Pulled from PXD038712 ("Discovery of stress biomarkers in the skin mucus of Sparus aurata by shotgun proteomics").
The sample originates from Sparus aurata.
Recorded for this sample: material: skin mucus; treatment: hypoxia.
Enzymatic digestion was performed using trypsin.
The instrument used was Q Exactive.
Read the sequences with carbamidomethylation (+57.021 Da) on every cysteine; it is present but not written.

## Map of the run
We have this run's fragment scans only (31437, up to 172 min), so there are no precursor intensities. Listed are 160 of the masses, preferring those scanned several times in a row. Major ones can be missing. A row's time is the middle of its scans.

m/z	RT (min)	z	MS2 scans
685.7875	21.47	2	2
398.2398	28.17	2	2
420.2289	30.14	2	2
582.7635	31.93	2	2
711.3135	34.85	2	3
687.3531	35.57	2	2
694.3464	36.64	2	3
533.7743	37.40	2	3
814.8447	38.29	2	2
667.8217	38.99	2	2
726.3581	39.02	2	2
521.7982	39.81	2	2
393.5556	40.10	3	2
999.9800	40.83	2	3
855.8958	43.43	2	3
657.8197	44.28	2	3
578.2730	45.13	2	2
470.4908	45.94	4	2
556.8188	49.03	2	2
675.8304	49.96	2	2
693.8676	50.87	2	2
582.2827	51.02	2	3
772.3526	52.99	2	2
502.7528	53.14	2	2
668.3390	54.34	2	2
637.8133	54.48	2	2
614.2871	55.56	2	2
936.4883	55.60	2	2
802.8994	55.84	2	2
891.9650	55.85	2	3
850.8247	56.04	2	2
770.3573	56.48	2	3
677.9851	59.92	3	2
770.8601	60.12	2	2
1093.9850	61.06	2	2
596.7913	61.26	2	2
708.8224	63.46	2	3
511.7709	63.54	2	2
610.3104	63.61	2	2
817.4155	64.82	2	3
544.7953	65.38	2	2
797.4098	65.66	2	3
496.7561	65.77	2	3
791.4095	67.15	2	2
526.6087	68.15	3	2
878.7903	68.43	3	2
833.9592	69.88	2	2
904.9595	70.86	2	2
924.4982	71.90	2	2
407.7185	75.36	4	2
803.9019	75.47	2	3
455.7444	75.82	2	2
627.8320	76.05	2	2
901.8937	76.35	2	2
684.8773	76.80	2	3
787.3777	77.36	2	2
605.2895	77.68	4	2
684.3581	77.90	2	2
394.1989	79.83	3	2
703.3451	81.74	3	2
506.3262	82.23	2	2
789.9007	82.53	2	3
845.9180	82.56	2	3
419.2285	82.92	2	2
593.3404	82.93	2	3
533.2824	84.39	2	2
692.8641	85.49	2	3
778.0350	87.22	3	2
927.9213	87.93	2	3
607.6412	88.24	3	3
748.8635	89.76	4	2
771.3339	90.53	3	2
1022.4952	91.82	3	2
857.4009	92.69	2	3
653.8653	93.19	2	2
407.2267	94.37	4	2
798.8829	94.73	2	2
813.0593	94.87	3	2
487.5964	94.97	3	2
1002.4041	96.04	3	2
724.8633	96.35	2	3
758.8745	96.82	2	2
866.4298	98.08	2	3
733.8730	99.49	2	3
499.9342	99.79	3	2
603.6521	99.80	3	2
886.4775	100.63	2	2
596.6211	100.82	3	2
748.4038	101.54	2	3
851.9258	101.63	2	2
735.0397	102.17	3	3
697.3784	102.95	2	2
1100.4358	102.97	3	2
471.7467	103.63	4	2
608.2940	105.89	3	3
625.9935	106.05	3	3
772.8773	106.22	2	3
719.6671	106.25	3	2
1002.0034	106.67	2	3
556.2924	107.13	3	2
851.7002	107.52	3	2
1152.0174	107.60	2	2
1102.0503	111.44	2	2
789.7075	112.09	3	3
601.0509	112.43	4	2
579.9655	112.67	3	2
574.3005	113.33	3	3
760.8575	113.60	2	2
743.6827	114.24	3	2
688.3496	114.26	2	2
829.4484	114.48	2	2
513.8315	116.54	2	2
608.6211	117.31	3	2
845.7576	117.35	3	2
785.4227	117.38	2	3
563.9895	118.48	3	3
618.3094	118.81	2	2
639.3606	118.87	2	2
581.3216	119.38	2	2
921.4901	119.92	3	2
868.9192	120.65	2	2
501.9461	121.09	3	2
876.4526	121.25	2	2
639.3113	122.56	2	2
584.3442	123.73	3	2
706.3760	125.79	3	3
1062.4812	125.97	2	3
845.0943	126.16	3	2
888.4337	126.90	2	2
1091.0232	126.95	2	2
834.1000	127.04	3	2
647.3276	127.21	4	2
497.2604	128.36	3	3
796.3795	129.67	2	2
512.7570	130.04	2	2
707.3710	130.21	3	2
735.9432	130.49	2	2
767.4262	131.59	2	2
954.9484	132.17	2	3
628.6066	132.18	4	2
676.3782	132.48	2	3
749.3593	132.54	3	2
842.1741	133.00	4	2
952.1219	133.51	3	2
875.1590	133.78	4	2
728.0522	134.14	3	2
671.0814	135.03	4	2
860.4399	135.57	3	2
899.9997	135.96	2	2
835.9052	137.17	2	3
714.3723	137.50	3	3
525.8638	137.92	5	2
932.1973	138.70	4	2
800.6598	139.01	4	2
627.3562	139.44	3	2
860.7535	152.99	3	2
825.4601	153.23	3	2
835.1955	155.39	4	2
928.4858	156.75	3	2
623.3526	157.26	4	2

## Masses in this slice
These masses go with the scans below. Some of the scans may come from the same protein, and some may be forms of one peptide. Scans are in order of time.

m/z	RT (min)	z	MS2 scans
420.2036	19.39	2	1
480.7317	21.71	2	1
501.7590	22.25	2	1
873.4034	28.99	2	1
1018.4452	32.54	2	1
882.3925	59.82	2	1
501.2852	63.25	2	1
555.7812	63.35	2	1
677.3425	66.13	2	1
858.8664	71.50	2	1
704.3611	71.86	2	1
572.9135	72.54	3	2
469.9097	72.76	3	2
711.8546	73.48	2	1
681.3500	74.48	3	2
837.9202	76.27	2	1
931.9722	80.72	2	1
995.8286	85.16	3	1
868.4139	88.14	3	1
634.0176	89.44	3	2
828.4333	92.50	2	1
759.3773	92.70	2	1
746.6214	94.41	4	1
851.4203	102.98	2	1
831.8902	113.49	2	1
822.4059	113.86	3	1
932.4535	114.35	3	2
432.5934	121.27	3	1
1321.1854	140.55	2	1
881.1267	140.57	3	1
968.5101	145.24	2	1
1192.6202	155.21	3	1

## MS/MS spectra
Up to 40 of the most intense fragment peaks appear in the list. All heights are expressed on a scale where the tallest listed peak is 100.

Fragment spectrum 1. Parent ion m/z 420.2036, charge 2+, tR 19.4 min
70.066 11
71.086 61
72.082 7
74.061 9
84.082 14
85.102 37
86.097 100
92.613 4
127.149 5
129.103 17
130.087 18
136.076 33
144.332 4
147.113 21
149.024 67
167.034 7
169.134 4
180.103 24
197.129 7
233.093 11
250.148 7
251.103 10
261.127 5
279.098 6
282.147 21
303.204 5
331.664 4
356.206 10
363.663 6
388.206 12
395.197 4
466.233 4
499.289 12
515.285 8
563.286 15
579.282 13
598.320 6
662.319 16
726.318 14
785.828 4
Interpretation: LM[+15.9949]M[+15.9949]EGVK, confident
From: Betaine-homocysteine methyltransferase (LOC115592654, A0A671VFF0)
Annotated peaks: 72.082 (immonium V), 84.082 (immonium K-NH3), 86.097 (immonium L/I), 129.103 (y1-H2O), 130.087 (y1-NH3), 147.113 (y1), 197.129 (b2-CH4SO), 261.127 (b2), 303.204 (y3), 331.664 (y6-CH4SO(2+)), 363.663 (y6(2+)), 388.206 (precursor-CH4SO(2+)), 515.285 (y5-CH4SO), 579.282 (y5), 662.319 (y6-CH4SO), 726.318 (y6)

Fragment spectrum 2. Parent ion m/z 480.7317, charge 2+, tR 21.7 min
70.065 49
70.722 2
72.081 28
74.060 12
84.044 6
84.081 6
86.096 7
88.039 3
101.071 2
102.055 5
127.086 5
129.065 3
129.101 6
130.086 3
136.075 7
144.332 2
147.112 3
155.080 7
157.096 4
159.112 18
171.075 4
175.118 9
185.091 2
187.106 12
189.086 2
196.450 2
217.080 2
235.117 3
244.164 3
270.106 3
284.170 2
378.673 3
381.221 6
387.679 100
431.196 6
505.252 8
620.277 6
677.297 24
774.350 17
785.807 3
Interpretation: VSPGDCAVR, confident
From: Betaine-homocysteine methyltransferase (LOC115592654, A0A671VFF0)
Annotated peaks: 70.065 (immonium P), 72.081 (immonium V), 88.039 (immonium D), 127.086 (int. PG-CO), 155.080 (int. PG), 157.096 (int. SP-CO), 159.112 (a2), 175.118 (y1), 185.091 (int. SP), 187.106 (b2), 270.106 (int. PGD), 378.673 (y7-H2O(2+)), 387.679 (y7(2+)), 431.196 (y8(2+)), 505.252 (y4), 620.277 (y5), 677.297 (y6), 774.350 (y7)

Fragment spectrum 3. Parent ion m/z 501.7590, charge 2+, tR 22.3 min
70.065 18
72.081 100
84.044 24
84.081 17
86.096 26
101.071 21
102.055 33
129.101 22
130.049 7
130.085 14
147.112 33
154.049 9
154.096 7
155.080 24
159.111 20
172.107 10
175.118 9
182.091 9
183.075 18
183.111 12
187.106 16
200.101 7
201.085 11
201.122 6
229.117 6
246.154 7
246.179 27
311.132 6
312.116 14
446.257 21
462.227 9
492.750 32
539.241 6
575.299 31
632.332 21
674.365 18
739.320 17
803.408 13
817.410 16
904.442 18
Interpretation: QAEVEAEVK, confident
From: Ubiquitin C-terminal hydrolase L3 (LMO7, A0A671UZP1)
Annotated peaks: 72.081 (immonium V), 84.044 (immonium E-H2O), 84.081 (immonium K-NH3), 101.071 (a1), 102.055 (immonium E), 129.101 (y1-H2O), 130.085 (y1-NH3), 147.112 (y1), 172.107 (a2), 182.091 (b2-H2O), 183.075 (b2-NH3), 200.101 (b2), 201.085 (int. AE), 201.122 (int. EV-CO), 229.117 (int. EV), 246.179 (y2), 311.132 (b3-H2O), 312.116 (b3-NH3), 446.257 (y4), 492.750 (precursor-H2O(2+)), 539.241 (b5-H2O), 575.299 (y5), 674.365 (y6), 739.320 (b7-H2O), 803.408 (y7)

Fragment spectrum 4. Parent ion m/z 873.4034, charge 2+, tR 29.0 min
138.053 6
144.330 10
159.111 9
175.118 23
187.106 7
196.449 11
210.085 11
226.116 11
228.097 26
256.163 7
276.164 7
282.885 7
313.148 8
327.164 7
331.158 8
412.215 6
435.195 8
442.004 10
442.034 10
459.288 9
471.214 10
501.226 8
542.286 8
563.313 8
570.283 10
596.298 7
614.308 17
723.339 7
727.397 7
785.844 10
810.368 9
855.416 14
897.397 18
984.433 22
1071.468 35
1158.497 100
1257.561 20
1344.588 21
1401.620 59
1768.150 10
Interpretation: ASSVGSVSSSSSCSSITR, confident
From: Sorting nexin-16 (SNX16, A0A671Z3K6)
Annotated peaks: 159.111 (int. SV-CO), 175.118 (y1), 187.106 (int. SV), 228.097 (b3-H2O), 276.164 (y2), 327.164 (b4-H2O), 331.158 (int. SSVG), 471.214 (b6-H2O), 563.313 (y5), 570.283 (b7-H2O), 723.339 (y6), 785.844 (y16-NH3(2+)), 810.368 (y7), 897.397 (y8), 984.433 (y9), 1071.468 (y10), 1158.497 (y11), 1257.561 (y12), 1344.588 (y13), 1401.620 (y14)

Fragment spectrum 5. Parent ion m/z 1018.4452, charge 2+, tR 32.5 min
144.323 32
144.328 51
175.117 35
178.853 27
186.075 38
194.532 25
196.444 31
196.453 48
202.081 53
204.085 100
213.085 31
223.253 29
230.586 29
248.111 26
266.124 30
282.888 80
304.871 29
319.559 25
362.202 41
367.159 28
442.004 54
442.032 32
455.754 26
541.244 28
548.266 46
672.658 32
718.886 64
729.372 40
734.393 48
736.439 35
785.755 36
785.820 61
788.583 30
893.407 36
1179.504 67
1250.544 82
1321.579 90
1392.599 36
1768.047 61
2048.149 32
Interpretation: SNEPDTAAASSNDLDGESQK, probable
From: Si:ch73-212j7.3 (A0A671TUE4)
Annotated peaks: 202.081 (b2), 362.202 (y3), 548.266 (y5), 1179.504 (y11), 1250.544 (y12), 1321.579 (y13)

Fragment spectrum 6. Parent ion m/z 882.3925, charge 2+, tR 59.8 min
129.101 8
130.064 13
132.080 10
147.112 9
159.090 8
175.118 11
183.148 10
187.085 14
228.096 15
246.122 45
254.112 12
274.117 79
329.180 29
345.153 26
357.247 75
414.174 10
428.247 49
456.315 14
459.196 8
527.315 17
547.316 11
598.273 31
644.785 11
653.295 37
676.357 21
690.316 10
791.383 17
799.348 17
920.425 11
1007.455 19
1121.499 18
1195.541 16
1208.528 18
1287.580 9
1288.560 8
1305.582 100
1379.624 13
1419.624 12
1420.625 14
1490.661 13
Interpretation: SWANPSNSEDEGTLTR, confident
From: Ubiquitin C-terminal hydrolase L3 (LMO7, A0A671UZP1)
Annotated peaks: 159.090 (immonium W), 175.118 (y1), 246.122 (a2), 274.117 (b2), 345.153 (b3), 459.196 (b4), 547.316 (y5), 644.785 (y12-NH3(2+)), 653.295 (y12(2+)), 676.357 (y6), 791.383 (y7), 920.425 (y8), 1007.455 (y9), 1121.499 (y10), 1208.528 (y11), 1287.580 (y12-H2O), 1288.560 (y12-NH3), 1305.582 (y12), 1419.624 (y13), 1420.625 (y13+i), 1490.661 (y14)

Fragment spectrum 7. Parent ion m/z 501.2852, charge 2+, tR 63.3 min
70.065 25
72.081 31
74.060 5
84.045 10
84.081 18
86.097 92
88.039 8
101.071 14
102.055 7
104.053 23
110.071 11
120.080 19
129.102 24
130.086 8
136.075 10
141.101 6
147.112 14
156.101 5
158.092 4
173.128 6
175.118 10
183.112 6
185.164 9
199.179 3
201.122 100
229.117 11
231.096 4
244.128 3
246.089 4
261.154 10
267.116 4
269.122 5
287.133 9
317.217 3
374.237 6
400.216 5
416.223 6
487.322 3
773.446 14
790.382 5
Interpretation: DIGTQILNK, confident
From: Rab7a interacting mon1-ccz1 complex subunit 1 (RIMOC1, A0A671V3B4)
Annotated peaks: 74.060 (immonium T), 84.045 (immonium Q-NH3), 84.081 (immonium K-NH3), 86.097 (immonium L/I), 88.039 (a1), 101.071 (immonium Q), 129.102 (y1-H2O), 130.086 (y1-NH3), 147.112 (y1), 201.122 (a2), 229.117 (b2), 244.128 (y2-NH3), 261.154 (y2), 269.122 (int. GTQ-H2O), 287.133 (int. GTQ), 374.237 (y3), 400.216 (int. IGTQ), 487.322 (y4), 773.446 (y7)

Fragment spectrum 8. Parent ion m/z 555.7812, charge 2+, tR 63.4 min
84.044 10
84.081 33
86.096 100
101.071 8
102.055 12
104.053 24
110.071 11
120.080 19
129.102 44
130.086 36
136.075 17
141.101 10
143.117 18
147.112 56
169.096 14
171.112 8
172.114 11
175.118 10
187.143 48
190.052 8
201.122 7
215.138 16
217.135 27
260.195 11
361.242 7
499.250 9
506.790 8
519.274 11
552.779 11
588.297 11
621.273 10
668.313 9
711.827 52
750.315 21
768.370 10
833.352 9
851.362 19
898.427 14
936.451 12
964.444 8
Interpretation: RDYWETLK, confident
From: Betaine-homocysteine methyltransferase (LOC115592654, A0A671VFF0)
Annotated peaks: 84.044 (immonium E-H2O), 84.081 (immonium K-NH3), 86.096 (immonium L/I), 102.055 (immonium E), 129.102 (y1-H2O), 130.086 (y1-NH3), 136.075 (immonium Y), 147.112 (y1), 260.195 (y2), 361.242 (y3), 621.273 (b4), 750.315 (b5), 833.352 (b6-H2O), 851.362 (b6), 936.451 (a7), 964.444 (b7)

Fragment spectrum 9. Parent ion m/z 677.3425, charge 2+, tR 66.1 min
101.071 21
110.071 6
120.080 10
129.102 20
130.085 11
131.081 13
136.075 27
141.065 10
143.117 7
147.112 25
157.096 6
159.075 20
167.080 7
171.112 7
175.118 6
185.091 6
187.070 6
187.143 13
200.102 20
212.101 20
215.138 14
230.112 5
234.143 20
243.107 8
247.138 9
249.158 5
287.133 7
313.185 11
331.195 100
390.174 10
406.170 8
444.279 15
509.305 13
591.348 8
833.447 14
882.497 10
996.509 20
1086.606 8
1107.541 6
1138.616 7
Interpretation: ASAQYNQFLPSK, confident
From: Ubiquitin C-terminal hydrolase L3 (LMO7, A0A671UZP1)
Annotated peaks: 101.071 (immonium Q), 120.080 (immonium F), 129.102 (y1-H2O), 130.085 (y1-NH3), 131.081 (a2), 136.075 (immonium Y), 141.065 (b2-H2O), 147.112 (y1), 157.096 (int. PS-CO), 159.075 (b2), 167.080 (int. PS-H2O), 185.091 (int. PS), 200.102 (int. AQ), 212.101 (b3-H2O), 230.112 (b3), 234.143 (y2), 243.107 (int. NQ), 287.133 (int. SAQ), 313.185 (y3-H2O), 331.195 (y3), 390.174 (int. NQF), 406.170 (int. QYN), 444.279 (y4), 591.348 (y5), 833.447 (y7), 996.509 (y8), 1107.541 (y9-NH3)

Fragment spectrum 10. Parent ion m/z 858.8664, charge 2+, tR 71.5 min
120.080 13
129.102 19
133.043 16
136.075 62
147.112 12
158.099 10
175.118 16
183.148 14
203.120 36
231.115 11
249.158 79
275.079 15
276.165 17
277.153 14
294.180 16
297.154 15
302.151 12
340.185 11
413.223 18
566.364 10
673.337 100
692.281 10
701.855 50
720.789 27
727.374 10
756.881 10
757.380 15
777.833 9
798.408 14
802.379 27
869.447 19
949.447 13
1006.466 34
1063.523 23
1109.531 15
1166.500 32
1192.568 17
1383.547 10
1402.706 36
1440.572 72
Interpretation: YIGGCCGFEPYHTR, confident
From: Betaine-homocysteine methyltransferase (LOC115592654, A0A671VFF0)
Annotated peaks: 120.080 (immonium F), 133.043 (immonium C(cam)), 136.075 (immonium Y), 175.118 (y1), 249.158 (a2), 275.079 (int. GGC), 276.165 (y2), 277.153 (b2), 413.223 (y3), 673.337 (y5), 692.281 (y11(2+)), 720.789 (y12(2+)), 802.379 (y6), 949.447 (y7), 1006.466 (y8), 1166.500 (y9), 1383.547 (y11), 1440.572 (y12)

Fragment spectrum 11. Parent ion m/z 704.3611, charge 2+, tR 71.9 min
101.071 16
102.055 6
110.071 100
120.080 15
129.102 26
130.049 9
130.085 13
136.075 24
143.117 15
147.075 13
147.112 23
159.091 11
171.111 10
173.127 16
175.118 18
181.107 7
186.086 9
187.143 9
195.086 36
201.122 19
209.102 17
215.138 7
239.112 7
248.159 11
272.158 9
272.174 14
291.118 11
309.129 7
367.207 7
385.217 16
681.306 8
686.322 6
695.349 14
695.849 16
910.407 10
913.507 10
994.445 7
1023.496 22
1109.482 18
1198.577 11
Interpretation: HGNWGSSLALHTK, confident
From: Betaine-homocysteine methyltransferase (LOC115592654, A0A671VFF0)
Annotated peaks: 110.071 (immonium H), 129.102 (y1-H2O), 130.085 (y1-NH3), 147.112 (y1), 159.091 (immonium W), 173.127 (int. SL-CO), 195.086 (b2), 201.122 (int. SL), 239.112 (int. HT), 248.159 (y2), 272.158 (int. SLA), 291.118 (b3-H2O), 309.129 (b3), 367.207 (y3-H2O), 385.217 (y3), 695.349 (precursor-H2O(2+)), 695.849 (precursor-NH3(2+)), 910.407 (b9), 913.507 (y9), 1023.496 (b10)

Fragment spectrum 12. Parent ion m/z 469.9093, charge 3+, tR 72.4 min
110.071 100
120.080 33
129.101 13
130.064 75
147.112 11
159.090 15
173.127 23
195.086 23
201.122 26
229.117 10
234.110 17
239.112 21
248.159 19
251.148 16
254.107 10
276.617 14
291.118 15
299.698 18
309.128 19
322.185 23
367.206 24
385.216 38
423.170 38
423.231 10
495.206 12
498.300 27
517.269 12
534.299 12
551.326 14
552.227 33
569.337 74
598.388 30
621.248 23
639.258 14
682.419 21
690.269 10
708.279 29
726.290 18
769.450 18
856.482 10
Same neutral mass as scan 11, at another charge. Shared peaks include scan 11's b2, b3, y1, y2 and y3.
Interpretation: HGNWGSSLALHTK, confident
From: Betaine-homocysteine methyltransferase (LOC115592654, A0A671VFF0)
Annotated peaks: 110.071 (immonium H), 129.101 (y1-H2O), 147.112 (y1), 159.090 (immonium W), 173.127 (int. SL-CO), 195.086 (b2), 201.122 (int. SL), 239.112 (int. HT), 248.159 (y2), 251.148 (int. LH), 276.617 (b5(2+)), 291.118 (b3-H2O), 309.128 (b3), 322.185 (int. ALH), 367.206 (y3-H2O), 385.216 (y3), 423.231 (int. ALHT), 495.206 (b4), 498.300 (y4), 551.326 (y5-H2O), 552.227 (b5), 569.337 (y5), 621.248 (b6-H2O), 639.258 (b6), 682.419 (y6), 708.279 (b7-H2O), 726.290 (b7), 769.450 (y7), 856.482 (y8)

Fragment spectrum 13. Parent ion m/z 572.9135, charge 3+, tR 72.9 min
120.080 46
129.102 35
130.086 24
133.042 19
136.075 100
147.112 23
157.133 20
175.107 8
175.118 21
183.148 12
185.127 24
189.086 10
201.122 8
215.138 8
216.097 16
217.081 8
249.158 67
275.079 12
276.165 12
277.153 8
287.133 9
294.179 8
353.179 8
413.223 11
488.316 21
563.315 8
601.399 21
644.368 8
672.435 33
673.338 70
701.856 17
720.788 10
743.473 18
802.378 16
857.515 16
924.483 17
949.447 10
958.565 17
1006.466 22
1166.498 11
Same neutral mass as scan 10, at another charge. Shared peaks include that scan's y2, y3, y5, y6, y7, y8, y9 and y12(2+).
Interpretation: YIGGCCGFEPYHTR, confident
From: Betaine-homocysteine methyltransferase (LOC115592654, A0A671VFF0)
Annotated peaks: 120.080 (immonium F), 133.042 (immonium C(cam)), 136.075 (immonium Y), 175.118 (y1), 249.158 (a2), 275.079 (int. GGC), 276.165 (y2), 277.153 (b2), 413.223 (y3), 673.338 (y5), 720.788 (y12(2+)), 802.378 (y6), 949.447 (y7), 1006.466 (y8), 1166.498 (y9)
Another precursor seems to contribute: LATNAAITVLR (2+), giving 185.127 (b2), 488.316 (y4), 601.399 (y5), 672.435 (y6), 743.473 (y7), 857.515 (y8), 958.565 (y9)

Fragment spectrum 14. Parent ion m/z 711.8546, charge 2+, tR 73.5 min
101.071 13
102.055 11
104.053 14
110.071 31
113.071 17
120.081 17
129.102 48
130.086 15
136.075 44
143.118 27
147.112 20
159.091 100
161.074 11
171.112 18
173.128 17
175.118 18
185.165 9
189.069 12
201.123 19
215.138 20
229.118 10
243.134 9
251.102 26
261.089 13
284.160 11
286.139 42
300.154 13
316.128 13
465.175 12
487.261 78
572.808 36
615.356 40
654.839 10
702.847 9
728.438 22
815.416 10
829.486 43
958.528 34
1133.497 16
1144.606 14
Interpretation: DYWETLKPASGR, confident
From: Betaine-homocysteine methyltransferase (LOC115592654, A0A671VFF0)
Annotated peaks: 102.055 (immonium E), 136.075 (immonium Y), 159.091 (immonium W), 175.118 (y1), 215.138 (int. TL), 251.102 (a2), 261.089 (b2-H2O), 316.128 (int. WE), 465.175 (b3), 487.261 (y5), 572.808 (y10(2+)), 615.356 (y6), 702.847 (precursor-H2O(2+)), 728.438 (y7), 829.486 (y8), 958.528 (y9), 1144.606 (y10)

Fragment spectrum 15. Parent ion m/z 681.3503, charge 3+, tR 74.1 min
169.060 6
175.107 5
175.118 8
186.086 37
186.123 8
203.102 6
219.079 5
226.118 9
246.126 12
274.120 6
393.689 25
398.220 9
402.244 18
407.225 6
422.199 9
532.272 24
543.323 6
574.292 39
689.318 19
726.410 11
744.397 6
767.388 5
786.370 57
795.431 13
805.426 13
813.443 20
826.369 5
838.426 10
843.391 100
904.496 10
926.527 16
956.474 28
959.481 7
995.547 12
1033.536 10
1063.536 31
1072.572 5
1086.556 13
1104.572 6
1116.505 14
Interpretation: TTGKPVAASLCIGPDGDLNR, confident
From: Betaine-homocysteine methyltransferase (LOC115592654, A0A671VFF0)
Annotated peaks: 175.107 (a2), 175.118 (y1), 186.123 (int. GK), 203.102 (b2), 246.126 (int. LC-CO), 274.120 (int. LC), 393.689 (y7(2+)), 398.220 (b9-H2O(2+)), 402.244 (y3), 407.225 (b9(2+)), 422.199 (y8(2+)), 574.292 (y5), 689.318 (y6), 726.410 (b8), 786.370 (y7), 795.431 (b9-H2O), 813.443 (b9), 826.369 (y8-NH3), 843.391 (y8), 926.527 (b10), 956.474 (y9), 1086.556 (b11), 1116.505 (y10)

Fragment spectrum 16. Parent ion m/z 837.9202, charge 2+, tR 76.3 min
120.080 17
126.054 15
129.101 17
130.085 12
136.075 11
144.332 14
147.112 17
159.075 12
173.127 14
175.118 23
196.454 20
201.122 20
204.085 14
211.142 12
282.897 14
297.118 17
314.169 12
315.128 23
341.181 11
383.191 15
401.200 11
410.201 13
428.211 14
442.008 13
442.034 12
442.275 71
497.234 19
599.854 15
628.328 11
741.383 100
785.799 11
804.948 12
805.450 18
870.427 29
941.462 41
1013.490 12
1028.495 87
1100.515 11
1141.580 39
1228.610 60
Interpretation: TGSSLSLSAEPSDGPLR at M+1, confident
From: Si:ch73-212j7.3 (A0A671TUE4)
Annotated peaks: 159.075 (b2), 173.127 (int. SL-CO), 175.118 (y1), 201.122 (int. SL), 211.142 (int. PL), 315.128 (b4-H2O), 383.191 (int. DGPL), 401.200 (int. LSAE), 428.211 (b5-H2O), 442.275 (y4), 628.328 (b7-H2O), 741.383 (y7), 870.427 (y8), 941.462 (y9), 1028.495 (y10), 1141.580 (y11), 1228.610 (y12)

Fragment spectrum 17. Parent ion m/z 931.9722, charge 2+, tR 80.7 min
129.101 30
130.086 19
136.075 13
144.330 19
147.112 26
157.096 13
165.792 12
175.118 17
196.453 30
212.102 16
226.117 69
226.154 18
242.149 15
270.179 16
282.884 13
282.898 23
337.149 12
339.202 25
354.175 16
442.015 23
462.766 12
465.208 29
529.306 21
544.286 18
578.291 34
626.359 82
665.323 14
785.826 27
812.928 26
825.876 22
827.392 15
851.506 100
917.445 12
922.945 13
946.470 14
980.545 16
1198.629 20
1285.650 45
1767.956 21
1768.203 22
Interpretation: [-17.0265]-QQPQLSSMEPKPPAVSR, confident
From: Ubiquitin C-terminal hydrolase L3 (LMO7, A0A671UZP1)
Annotated peaks: 175.118 (y1), 212.102 (a2), 226.117 (int. QP), 226.154 (int. PK), 242.149 (int. QL), 337.149 (b3), 339.202 (int. PQL), 354.175 (int. QPQ), 465.208 (b4), 529.306 (y5), 578.291 (b5), 626.359 (y6), 665.323 (b6), 851.506 (y8), 980.545 (y9), 1198.629 (y11), 1285.650 (y12)

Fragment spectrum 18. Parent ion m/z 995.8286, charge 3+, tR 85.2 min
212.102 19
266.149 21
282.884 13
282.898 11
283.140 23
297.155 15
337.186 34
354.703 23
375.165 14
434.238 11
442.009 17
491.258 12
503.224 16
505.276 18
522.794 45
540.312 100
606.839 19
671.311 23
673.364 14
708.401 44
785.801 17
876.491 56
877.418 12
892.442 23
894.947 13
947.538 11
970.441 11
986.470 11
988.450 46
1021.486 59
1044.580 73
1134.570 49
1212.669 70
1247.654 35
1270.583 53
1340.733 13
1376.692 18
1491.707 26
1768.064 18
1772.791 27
Interpretation: no reliable match

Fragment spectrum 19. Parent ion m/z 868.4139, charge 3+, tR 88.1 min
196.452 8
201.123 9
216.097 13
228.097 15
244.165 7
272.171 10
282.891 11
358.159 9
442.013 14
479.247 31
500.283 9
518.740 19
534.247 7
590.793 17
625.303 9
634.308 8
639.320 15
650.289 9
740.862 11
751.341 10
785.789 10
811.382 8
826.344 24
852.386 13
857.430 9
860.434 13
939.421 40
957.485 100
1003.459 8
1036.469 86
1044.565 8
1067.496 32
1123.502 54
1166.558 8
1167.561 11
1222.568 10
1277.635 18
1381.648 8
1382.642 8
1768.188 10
Interpretation: [+42.0106]-MNSNTHVIQVTNVSPSTTSEQMR, confident
From: Serine and arginine rich splicing factor 11 (SRSF11, A0A671Z3N8)
Annotated peaks: 201.123 (int. VT), 216.097 (int. NT), 518.740 (y9(2+)), 534.247 (b9(2+)), 625.303 (b11-H2O(2+)), 634.308 (b11(2+)), 650.289 (y5), 740.862 (b13(2+)), 751.341 (y6), 826.344 (b7), 852.386 (y7), 1036.469 (y9), 1067.496 (b9), 1123.502 (y10), 1166.558 (b10), 1222.568 (y11), 1381.648 (b12), 1382.642 (b12+i)

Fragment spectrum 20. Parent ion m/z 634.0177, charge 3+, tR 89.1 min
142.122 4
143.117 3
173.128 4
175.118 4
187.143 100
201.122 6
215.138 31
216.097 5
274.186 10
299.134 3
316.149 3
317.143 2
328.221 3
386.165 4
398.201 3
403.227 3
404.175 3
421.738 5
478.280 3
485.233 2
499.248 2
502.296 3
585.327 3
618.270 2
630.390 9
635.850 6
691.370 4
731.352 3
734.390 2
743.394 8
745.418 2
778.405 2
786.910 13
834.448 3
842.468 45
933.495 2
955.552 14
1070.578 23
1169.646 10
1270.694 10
Interpretation: not identified

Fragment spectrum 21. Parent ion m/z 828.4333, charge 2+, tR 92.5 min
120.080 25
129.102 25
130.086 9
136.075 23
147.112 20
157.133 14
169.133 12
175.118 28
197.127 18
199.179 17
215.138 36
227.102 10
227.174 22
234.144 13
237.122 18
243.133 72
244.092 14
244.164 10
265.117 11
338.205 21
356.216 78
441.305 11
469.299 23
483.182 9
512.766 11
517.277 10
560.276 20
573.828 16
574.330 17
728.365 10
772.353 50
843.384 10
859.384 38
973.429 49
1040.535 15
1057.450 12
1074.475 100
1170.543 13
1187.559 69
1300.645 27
Interpretation: ELLLLTNSPDEQQR, confident
From: Rho-associated protein kinase 2 (ROCK2, A0A671WEK3)
Annotated peaks: 175.118 (y1), 199.179 (int. LL-CO), 215.138 (a2), 227.174 (int. LL), 243.133 (b2), 338.205 (b3-H2O), 356.216 (b3), 441.305 (a4), 469.299 (b4), 560.276 (y4), 772.353 (y6), 859.384 (y7), 973.429 (y8), 1057.450 (y9-NH3), 1074.475 (y9), 1170.543 (y10-NH3), 1187.559 (y10), 1300.645 (y11)

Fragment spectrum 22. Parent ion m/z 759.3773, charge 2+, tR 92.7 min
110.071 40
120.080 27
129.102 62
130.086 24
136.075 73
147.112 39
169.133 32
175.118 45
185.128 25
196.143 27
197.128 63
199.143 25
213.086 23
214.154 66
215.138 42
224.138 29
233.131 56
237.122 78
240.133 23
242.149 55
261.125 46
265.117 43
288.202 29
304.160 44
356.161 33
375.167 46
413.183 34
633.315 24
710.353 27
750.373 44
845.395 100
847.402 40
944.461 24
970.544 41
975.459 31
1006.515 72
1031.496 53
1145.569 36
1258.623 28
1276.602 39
Interpretation: QLMGLQAELEEEK, probable
From: Rho-associated protein kinase 2 (ROCK2, A0A671WEK3)
Annotated peaks: 129.102 (y1-H2O), 130.086 (y1-NH3), 147.112 (y1), 214.154 (a2), 224.138 (b2-H2O), 242.149 (b2), 356.161 (b3-NH3), 413.183 (b4-NH3), 750.373 (precursor-H2O(2+)), 847.402 (y7), 975.459 (y8), 1145.569 (y10), 1276.602 (y11)

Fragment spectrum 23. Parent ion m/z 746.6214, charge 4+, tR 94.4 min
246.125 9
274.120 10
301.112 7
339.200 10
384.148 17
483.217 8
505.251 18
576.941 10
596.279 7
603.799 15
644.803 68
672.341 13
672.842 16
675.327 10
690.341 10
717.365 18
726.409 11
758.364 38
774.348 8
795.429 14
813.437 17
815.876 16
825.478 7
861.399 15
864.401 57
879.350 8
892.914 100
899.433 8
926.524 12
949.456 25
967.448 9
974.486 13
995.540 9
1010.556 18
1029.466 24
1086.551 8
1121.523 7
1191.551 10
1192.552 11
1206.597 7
Relative to scan 15, the neutral mass is about 941.43 Da heavier. Shared peaks include scan 15's b8, b9, b10 and b11. Moved by the same mass, divided by the ion's charge: scan 15's y7(2+) to 864.401 (y16(2+) here), y8(2+) to 892.914 (y17(2+) here).
Interpretation: TTGKPVAASLCIGPDGDLNRVSPGDCAVR, probable
From: Betaine-homocysteine methyltransferase (LOC115592654, A0A671VFF0)
Annotated peaks: 246.125 (int. LC-CO), 274.120 (int. LC), 339.200 (int. PVAA), 505.251 (y4), 672.341 (y12(2+)), 672.842 (y12(2+)+i), 726.409 (b8), 758.364 (y14(2+)), 774.348 (y7), 795.429 (b9-H2O), 813.437 (b9), 815.876 (y15(2+)), 864.401 (y16(2+)), 892.914 (y17(2+)), 926.524 (b10), 949.456 (y18(2+)), 1029.466 (y19(2+)), 1086.551 (b11), 1191.551 (y23-H2O(2+))

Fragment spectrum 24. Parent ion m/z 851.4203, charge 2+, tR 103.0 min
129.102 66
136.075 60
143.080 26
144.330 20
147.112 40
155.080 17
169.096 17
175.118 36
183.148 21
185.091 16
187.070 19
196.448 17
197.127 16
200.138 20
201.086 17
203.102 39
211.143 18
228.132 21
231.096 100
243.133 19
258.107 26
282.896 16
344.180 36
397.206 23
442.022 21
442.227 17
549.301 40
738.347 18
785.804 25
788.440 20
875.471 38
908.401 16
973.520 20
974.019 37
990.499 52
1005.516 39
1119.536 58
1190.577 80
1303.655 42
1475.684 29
Interpretation: none found

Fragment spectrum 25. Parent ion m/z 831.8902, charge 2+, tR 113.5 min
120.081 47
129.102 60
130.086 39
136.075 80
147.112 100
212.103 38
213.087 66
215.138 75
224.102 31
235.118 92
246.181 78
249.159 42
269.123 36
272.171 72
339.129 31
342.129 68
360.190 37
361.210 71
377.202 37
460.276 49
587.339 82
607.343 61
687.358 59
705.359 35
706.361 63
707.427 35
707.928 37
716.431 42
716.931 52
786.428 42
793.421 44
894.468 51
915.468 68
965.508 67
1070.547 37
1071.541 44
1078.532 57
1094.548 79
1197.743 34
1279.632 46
Interpretation: DGPNGQEATWFVDVK, confident
From: Podocan (PODN, A0A671UXV7)
Annotated peaks: 120.081 (immonium F), 129.102 (y1-H2O), 130.086 (y1-NH3), 147.112 (y1), 246.181 (y2), 269.123 (int. GPN), 361.210 (y3), 460.276 (y4), 607.343 (y5), 793.421 (y6), 894.468 (y7), 965.508 (y8), 1094.548 (y9), 1279.632 (y11)

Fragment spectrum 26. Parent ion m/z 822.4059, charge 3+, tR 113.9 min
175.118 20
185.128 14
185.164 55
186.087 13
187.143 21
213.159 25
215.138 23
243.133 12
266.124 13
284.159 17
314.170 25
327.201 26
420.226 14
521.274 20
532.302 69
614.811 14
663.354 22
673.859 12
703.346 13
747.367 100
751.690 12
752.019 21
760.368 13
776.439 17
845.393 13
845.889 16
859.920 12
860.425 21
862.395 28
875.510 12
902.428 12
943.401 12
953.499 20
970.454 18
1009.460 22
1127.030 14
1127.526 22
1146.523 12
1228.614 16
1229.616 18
Interpretation: LVNAGAHIVGINCHFDPETCLK, confident
From: Betaine-homocysteine methyltransferase (LOC115592654, A0A671VFF0)
Annotated peaks: 185.164 (a2), 186.087 (int. NA), 213.159 (b2), 266.124 (int. GAH), 327.201 (b3), 420.226 (y3), 521.274 (y4), 663.354 (b7), 747.367 (y6), 751.690 (y20(3+)), 752.019 (y20(3+)+i), 776.439 (b8), 845.393 (y14(2+)), 845.889 (y14(2+)+i), 859.920 (b16(2+)), 860.425 (b16(2+)+i), 862.395 (y7), 875.510 (b9), 970.454 (y16(2+)), 1009.460 (y8), 1127.030 (y20(2+)), 1127.526 (y20(2+)+i), 1146.523 (y9)

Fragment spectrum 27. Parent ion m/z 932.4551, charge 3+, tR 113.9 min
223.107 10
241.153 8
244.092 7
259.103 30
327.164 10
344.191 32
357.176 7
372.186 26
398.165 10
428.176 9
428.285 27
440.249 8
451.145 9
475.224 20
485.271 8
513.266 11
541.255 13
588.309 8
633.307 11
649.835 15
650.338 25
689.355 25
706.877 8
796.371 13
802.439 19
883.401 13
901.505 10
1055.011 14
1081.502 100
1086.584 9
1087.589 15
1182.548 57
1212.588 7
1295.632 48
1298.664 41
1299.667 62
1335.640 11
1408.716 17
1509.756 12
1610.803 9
Interpretation: GSNILDSPAGSDATTIITPTSYSSFHR, confident
From: Ubiquitin C-terminal hydrolase L3 (LMO7, A0A671UZP1)
Annotated peaks: 259.103 (b3), 344.191 (a4), 372.186 (b4), 428.176 (int. PAGSD), 485.271 (b5), 541.255 (y9(2+)), 633.307 (y5), 796.371 (y6), 883.401 (y7), 1055.011 (y20(2+)), 1081.502 (y9), 1182.548 (y10), 1212.588 (y23(2+)), 1295.632 (y11), 1408.716 (y12), 1509.756 (y13), 1610.803 (y14)

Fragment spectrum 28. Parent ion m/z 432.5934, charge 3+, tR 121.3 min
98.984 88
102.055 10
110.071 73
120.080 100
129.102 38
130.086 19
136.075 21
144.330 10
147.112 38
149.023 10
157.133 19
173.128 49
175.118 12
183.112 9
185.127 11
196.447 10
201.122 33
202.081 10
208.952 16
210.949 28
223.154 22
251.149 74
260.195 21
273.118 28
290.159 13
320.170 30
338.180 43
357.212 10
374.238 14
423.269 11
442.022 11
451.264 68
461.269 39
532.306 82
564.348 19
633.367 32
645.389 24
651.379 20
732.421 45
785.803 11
Interpretation: HLSIISLASNLK, confident
From: COP9 constitutive photomorphogenic homolog subunit 7A (COPS7A, A0A671YEV1)
Annotated peaks: 110.071 (immonium H), 129.102 (y1-H2O), 130.086 (y1-NH3), 147.112 (y1), 157.133 (int. LA-CO), 173.128 (int. LS-CO), 183.112 (int. LS-H2O), 185.127 (int. LA), 201.122 (int. LS), 202.081 (int. SN), 223.154 (a2), 251.149 (b2), 260.195 (y2), 273.118 (int. ASN), 320.170 (b3-H2O), 338.180 (b3), 357.212 (y3-NH3), 374.238 (y3), 423.269 (a4), 451.264 (b4), 461.269 (y4), 532.306 (y5), 564.348 (b5), 633.367 (b6-H2O), 645.389 (y6), 651.379 (b6), 732.421 (y7)

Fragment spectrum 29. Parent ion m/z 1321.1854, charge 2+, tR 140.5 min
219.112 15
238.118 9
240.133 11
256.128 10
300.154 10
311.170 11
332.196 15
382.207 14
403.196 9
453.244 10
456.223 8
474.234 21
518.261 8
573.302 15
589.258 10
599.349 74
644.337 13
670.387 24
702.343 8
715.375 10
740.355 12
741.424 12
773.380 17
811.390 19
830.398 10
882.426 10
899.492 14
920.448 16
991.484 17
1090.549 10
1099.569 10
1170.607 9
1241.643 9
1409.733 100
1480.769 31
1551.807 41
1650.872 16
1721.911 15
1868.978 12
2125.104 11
Interpretation: AFLADPSAFAVAAPAAAAESAAAPAAAAAK, confident
From: 60S acidic ribosomal protein P0 (RPLP0, A0A671TJZ8)
Annotated peaks: 219.112 (b2), 238.118 (int. PSA-H2O), 240.133 (int. AAP), 256.128 (int. PSA), 300.154 (int. LAD), 311.170 (int. AAPA), 332.196 (b3), 382.207 (int. PAAAA), 403.196 (int. PSAF), 453.244 (int. PAAAAA), 474.234 (int. PSAFA), 518.261 (b5), 573.302 (int. PSAFAV), 599.349 (y7), 670.387 (y8), 702.343 (b7), 741.424 (y9), 773.380 (b8), 899.492 (y11), 920.448 (b9), 991.484 (b10), 1090.549 (b11), 1099.569 (y13), 1170.607 (y14), 1241.643 (y15), 1409.733 (y17), 1480.769 (y18), 1551.807 (y19), 1650.872 (y20), 1721.911 (y21), 1868.978 (y22)

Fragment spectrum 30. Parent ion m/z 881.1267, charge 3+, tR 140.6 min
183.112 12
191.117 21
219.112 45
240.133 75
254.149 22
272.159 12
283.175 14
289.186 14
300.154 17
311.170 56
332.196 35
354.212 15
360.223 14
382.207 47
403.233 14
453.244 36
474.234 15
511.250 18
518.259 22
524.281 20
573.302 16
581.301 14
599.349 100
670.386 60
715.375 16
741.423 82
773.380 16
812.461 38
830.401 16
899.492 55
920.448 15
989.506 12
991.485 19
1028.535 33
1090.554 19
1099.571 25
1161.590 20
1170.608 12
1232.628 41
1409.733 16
Same neutral mass as scan 29, in a different charge state and at about the same time. Recurring here: scan 29's b11, y7, y8, y9, y11, y13, y14 and y17.
Interpretation: AFLADPSAFAVAAPAAAAESAAAPAAAAAK, confident
From: 60S acidic ribosomal protein P0 (RPLP0, A0A671TJZ8)
Annotated peaks: 191.117 (a2), 219.112 (b2), 240.133 (int. AAP), 272.159 (y3-NH3), 289.186 (y3), 300.154 (int. LAD), 311.170 (int. AAPA), 332.196 (b3), 360.223 (y4), 382.207 (int. PAAAA), 403.233 (b4), 453.244 (int. PAAAAA), 474.234 (int. PSAFA), 511.250 (int. PAAAAE), 518.259 (b5), 573.302 (int. PSAFAV), 599.349 (y7), 670.386 (y8), 741.423 (y9), 773.380 (b8), 812.461 (y10), 899.492 (y11), 920.448 (b9), 991.485 (b10), 1028.535 (y12), 1090.554 (b11), 1099.571 (y13), 1161.590 (b12), 1170.608 (y14), 1232.628 (b13), 1409.733 (y17)

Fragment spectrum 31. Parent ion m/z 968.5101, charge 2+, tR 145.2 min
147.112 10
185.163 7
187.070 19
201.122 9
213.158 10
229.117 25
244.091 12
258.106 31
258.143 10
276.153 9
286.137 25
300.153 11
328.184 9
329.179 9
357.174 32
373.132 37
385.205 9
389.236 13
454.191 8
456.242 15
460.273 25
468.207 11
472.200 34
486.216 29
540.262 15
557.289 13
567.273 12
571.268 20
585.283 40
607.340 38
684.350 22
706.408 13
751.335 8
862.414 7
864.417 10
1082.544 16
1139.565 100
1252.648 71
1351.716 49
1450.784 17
Interpretation: LDAGEVVIGDGGFVFALEK, confident
From: Betaine-homocysteine methyltransferase (LOC115592654, A0A671VFF0)
Annotated peaks: 147.112 (y1), 185.163 (int. VI-CO), 187.070 (int. DA), 201.122 (a2), 213.158 (int. VI), 229.117 (b2), 244.091 (int. DAG), 258.106 (int. AGE), 258.143 (y2-H2O), 276.153 (y2), 286.137 (int. GEV), 300.153 (b3), 328.184 (int. EVV), 329.179 (a4), 357.174 (b4), 373.132 (int. DAGE), 385.205 (int. GEVV), 389.236 (y3), 460.273 (y4), 468.207 (b5-H2O), 486.216 (b5), 557.289 (a6), 567.273 (b6-H2O), 585.283 (b6), 607.340 (y5), 684.350 (b7), 706.408 (y6), 1082.544 (y10), 1139.565 (y11), 1252.648 (y12), 1351.716 (y13), 1450.784 (y14)

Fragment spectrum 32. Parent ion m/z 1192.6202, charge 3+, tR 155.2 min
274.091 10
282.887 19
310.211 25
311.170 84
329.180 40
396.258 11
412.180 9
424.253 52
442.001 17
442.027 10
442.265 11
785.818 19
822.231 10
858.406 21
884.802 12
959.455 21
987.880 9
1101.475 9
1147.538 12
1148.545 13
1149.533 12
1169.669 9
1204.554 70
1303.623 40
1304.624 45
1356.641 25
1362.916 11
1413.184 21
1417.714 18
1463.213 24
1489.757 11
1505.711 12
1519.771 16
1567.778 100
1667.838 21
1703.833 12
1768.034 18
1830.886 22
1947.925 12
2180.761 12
Interpretation: no reliable match

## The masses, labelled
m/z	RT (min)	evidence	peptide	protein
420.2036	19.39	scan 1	LM[+15.9949]M[+15.9949]EGVK	Betaine-homocysteine methyltransferase (A0A671VFF0)
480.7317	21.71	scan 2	VSPGDCAVR	Betaine-homocysteine methyltransferase (A0A671VFF0)
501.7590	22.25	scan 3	QAEVEAEVK	LMO7
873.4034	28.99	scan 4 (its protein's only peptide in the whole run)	ASSVGSVSSSSSCSSITR	SNX16 (rests on one peptide)
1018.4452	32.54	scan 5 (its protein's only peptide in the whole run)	SNEPDTAAASSNDLDGESQK	Si:ch73-212j7.3 (A0A671TUE4) (rests on one peptide)
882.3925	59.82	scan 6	SWANPSNSEDEGTLTR	LMO7
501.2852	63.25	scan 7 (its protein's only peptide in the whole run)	DIGTQILNK	RIMOC1 (rests on one peptide)
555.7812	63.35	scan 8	RDYWETLK	Betaine-homocysteine methyltransferase (A0A671VFF0)
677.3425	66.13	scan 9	ASAQYNQFLPSK	LMO7
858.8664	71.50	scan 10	YIGGCCGFEPYHTR	Betaine-homocysteine methyltransferase (A0A671VFF0)
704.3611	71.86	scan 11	HGNWGSSLALHTK	Betaine-homocysteine methyltransferase (A0A671VFF0)
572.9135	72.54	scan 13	YIGGCCGFEPYHTR	Betaine-homocysteine methyltransferase (A0A671VFF0)
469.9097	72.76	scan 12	HGNWGSSLALHTK	Betaine-homocysteine methyltransferase (A0A671VFF0)
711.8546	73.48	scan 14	DYWETLKPASGR	Betaine-homocysteine methyltransferase (A0A671VFF0)
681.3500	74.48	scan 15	TTGKPVAASLCIGPDGDLNR	Betaine-homocysteine methyltransferase (A0A671VFF0)
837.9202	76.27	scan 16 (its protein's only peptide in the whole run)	TGSSLSLSAEPSDGPLR at M+1	Si:ch73-212j7.3 (A0A671TUE4) (rests on one peptide)
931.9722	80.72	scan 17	[-17.0265]-QQPQLSSMEPKPPAVSR	LMO7
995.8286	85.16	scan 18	no label	-
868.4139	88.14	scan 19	[+42.0106]-MNSNTHVIQVTNVSPSTTSEQMR	SRSF11
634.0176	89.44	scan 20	no label	-
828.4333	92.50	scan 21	ELLLLTNSPDEQQR	ROCK2
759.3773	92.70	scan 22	QLMGLQAELEEEK	ROCK2
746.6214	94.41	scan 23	TTGKPVAASLCIGPDGDLNRVSPGDCAVR	Betaine-homocysteine methyltransferase (A0A671VFF0)
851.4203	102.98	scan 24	no label	-
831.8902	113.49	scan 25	DGPNGQEATWFVDVK	PODN
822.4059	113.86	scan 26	LVNAGAHIVGINCHFDPETCLK	Betaine-homocysteine methyltransferase (A0A671VFF0)
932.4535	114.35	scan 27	GSNILDSPAGSDATTIITPTSYSSFHR	LMO7
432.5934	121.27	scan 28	HLSIISLASNLK	COPS7A
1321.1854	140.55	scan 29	AFLADPSAFAVAAPAAAAESAAAPAAAAAK	RPLP0
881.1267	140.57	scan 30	AFLADPSAFAVAAPAAAAESAAAPAAAAAK	RPLP0
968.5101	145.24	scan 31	LDAGEVVIGDGGFVFALEK	Betaine-homocysteine methyltransferase (A0A671VFF0)
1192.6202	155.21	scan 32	no label	-

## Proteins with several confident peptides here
- Scans 1, 2, 8, 10, 11, 12, 13, 14, 15, 23, 26 and 31: 10 peptides of Betaine-homocysteine methyltransferase (LOC115592654, A0A671VFF0). These scans cover residues 54-72, 211-261, 265-271, 330-343, 363-375 and 384-396 of its 440 residues.
- Scans 3, 6, 9, 17 and 27: 5 peptides of Ubiquitin C-terminal hydrolase L3 (LMO7, A0A671UZP1). These scans cover residues 261-272, 297-312, 478-504, 551-559 and 569-585 of its 1433 residues.
- Scans 5 and 16: 2 peptides of Si:ch73-212j7.3 (A0A671TUE4). These scans cover residues 178-194 and 802-821 of its 846 residues.
- Scans 21 and 22: 2 peptides of Rho-associated protein kinase 2 (ROCK2, A0A671WEK3). These scans cover residues 612-624 and 1395-1408 of its 1488 residues.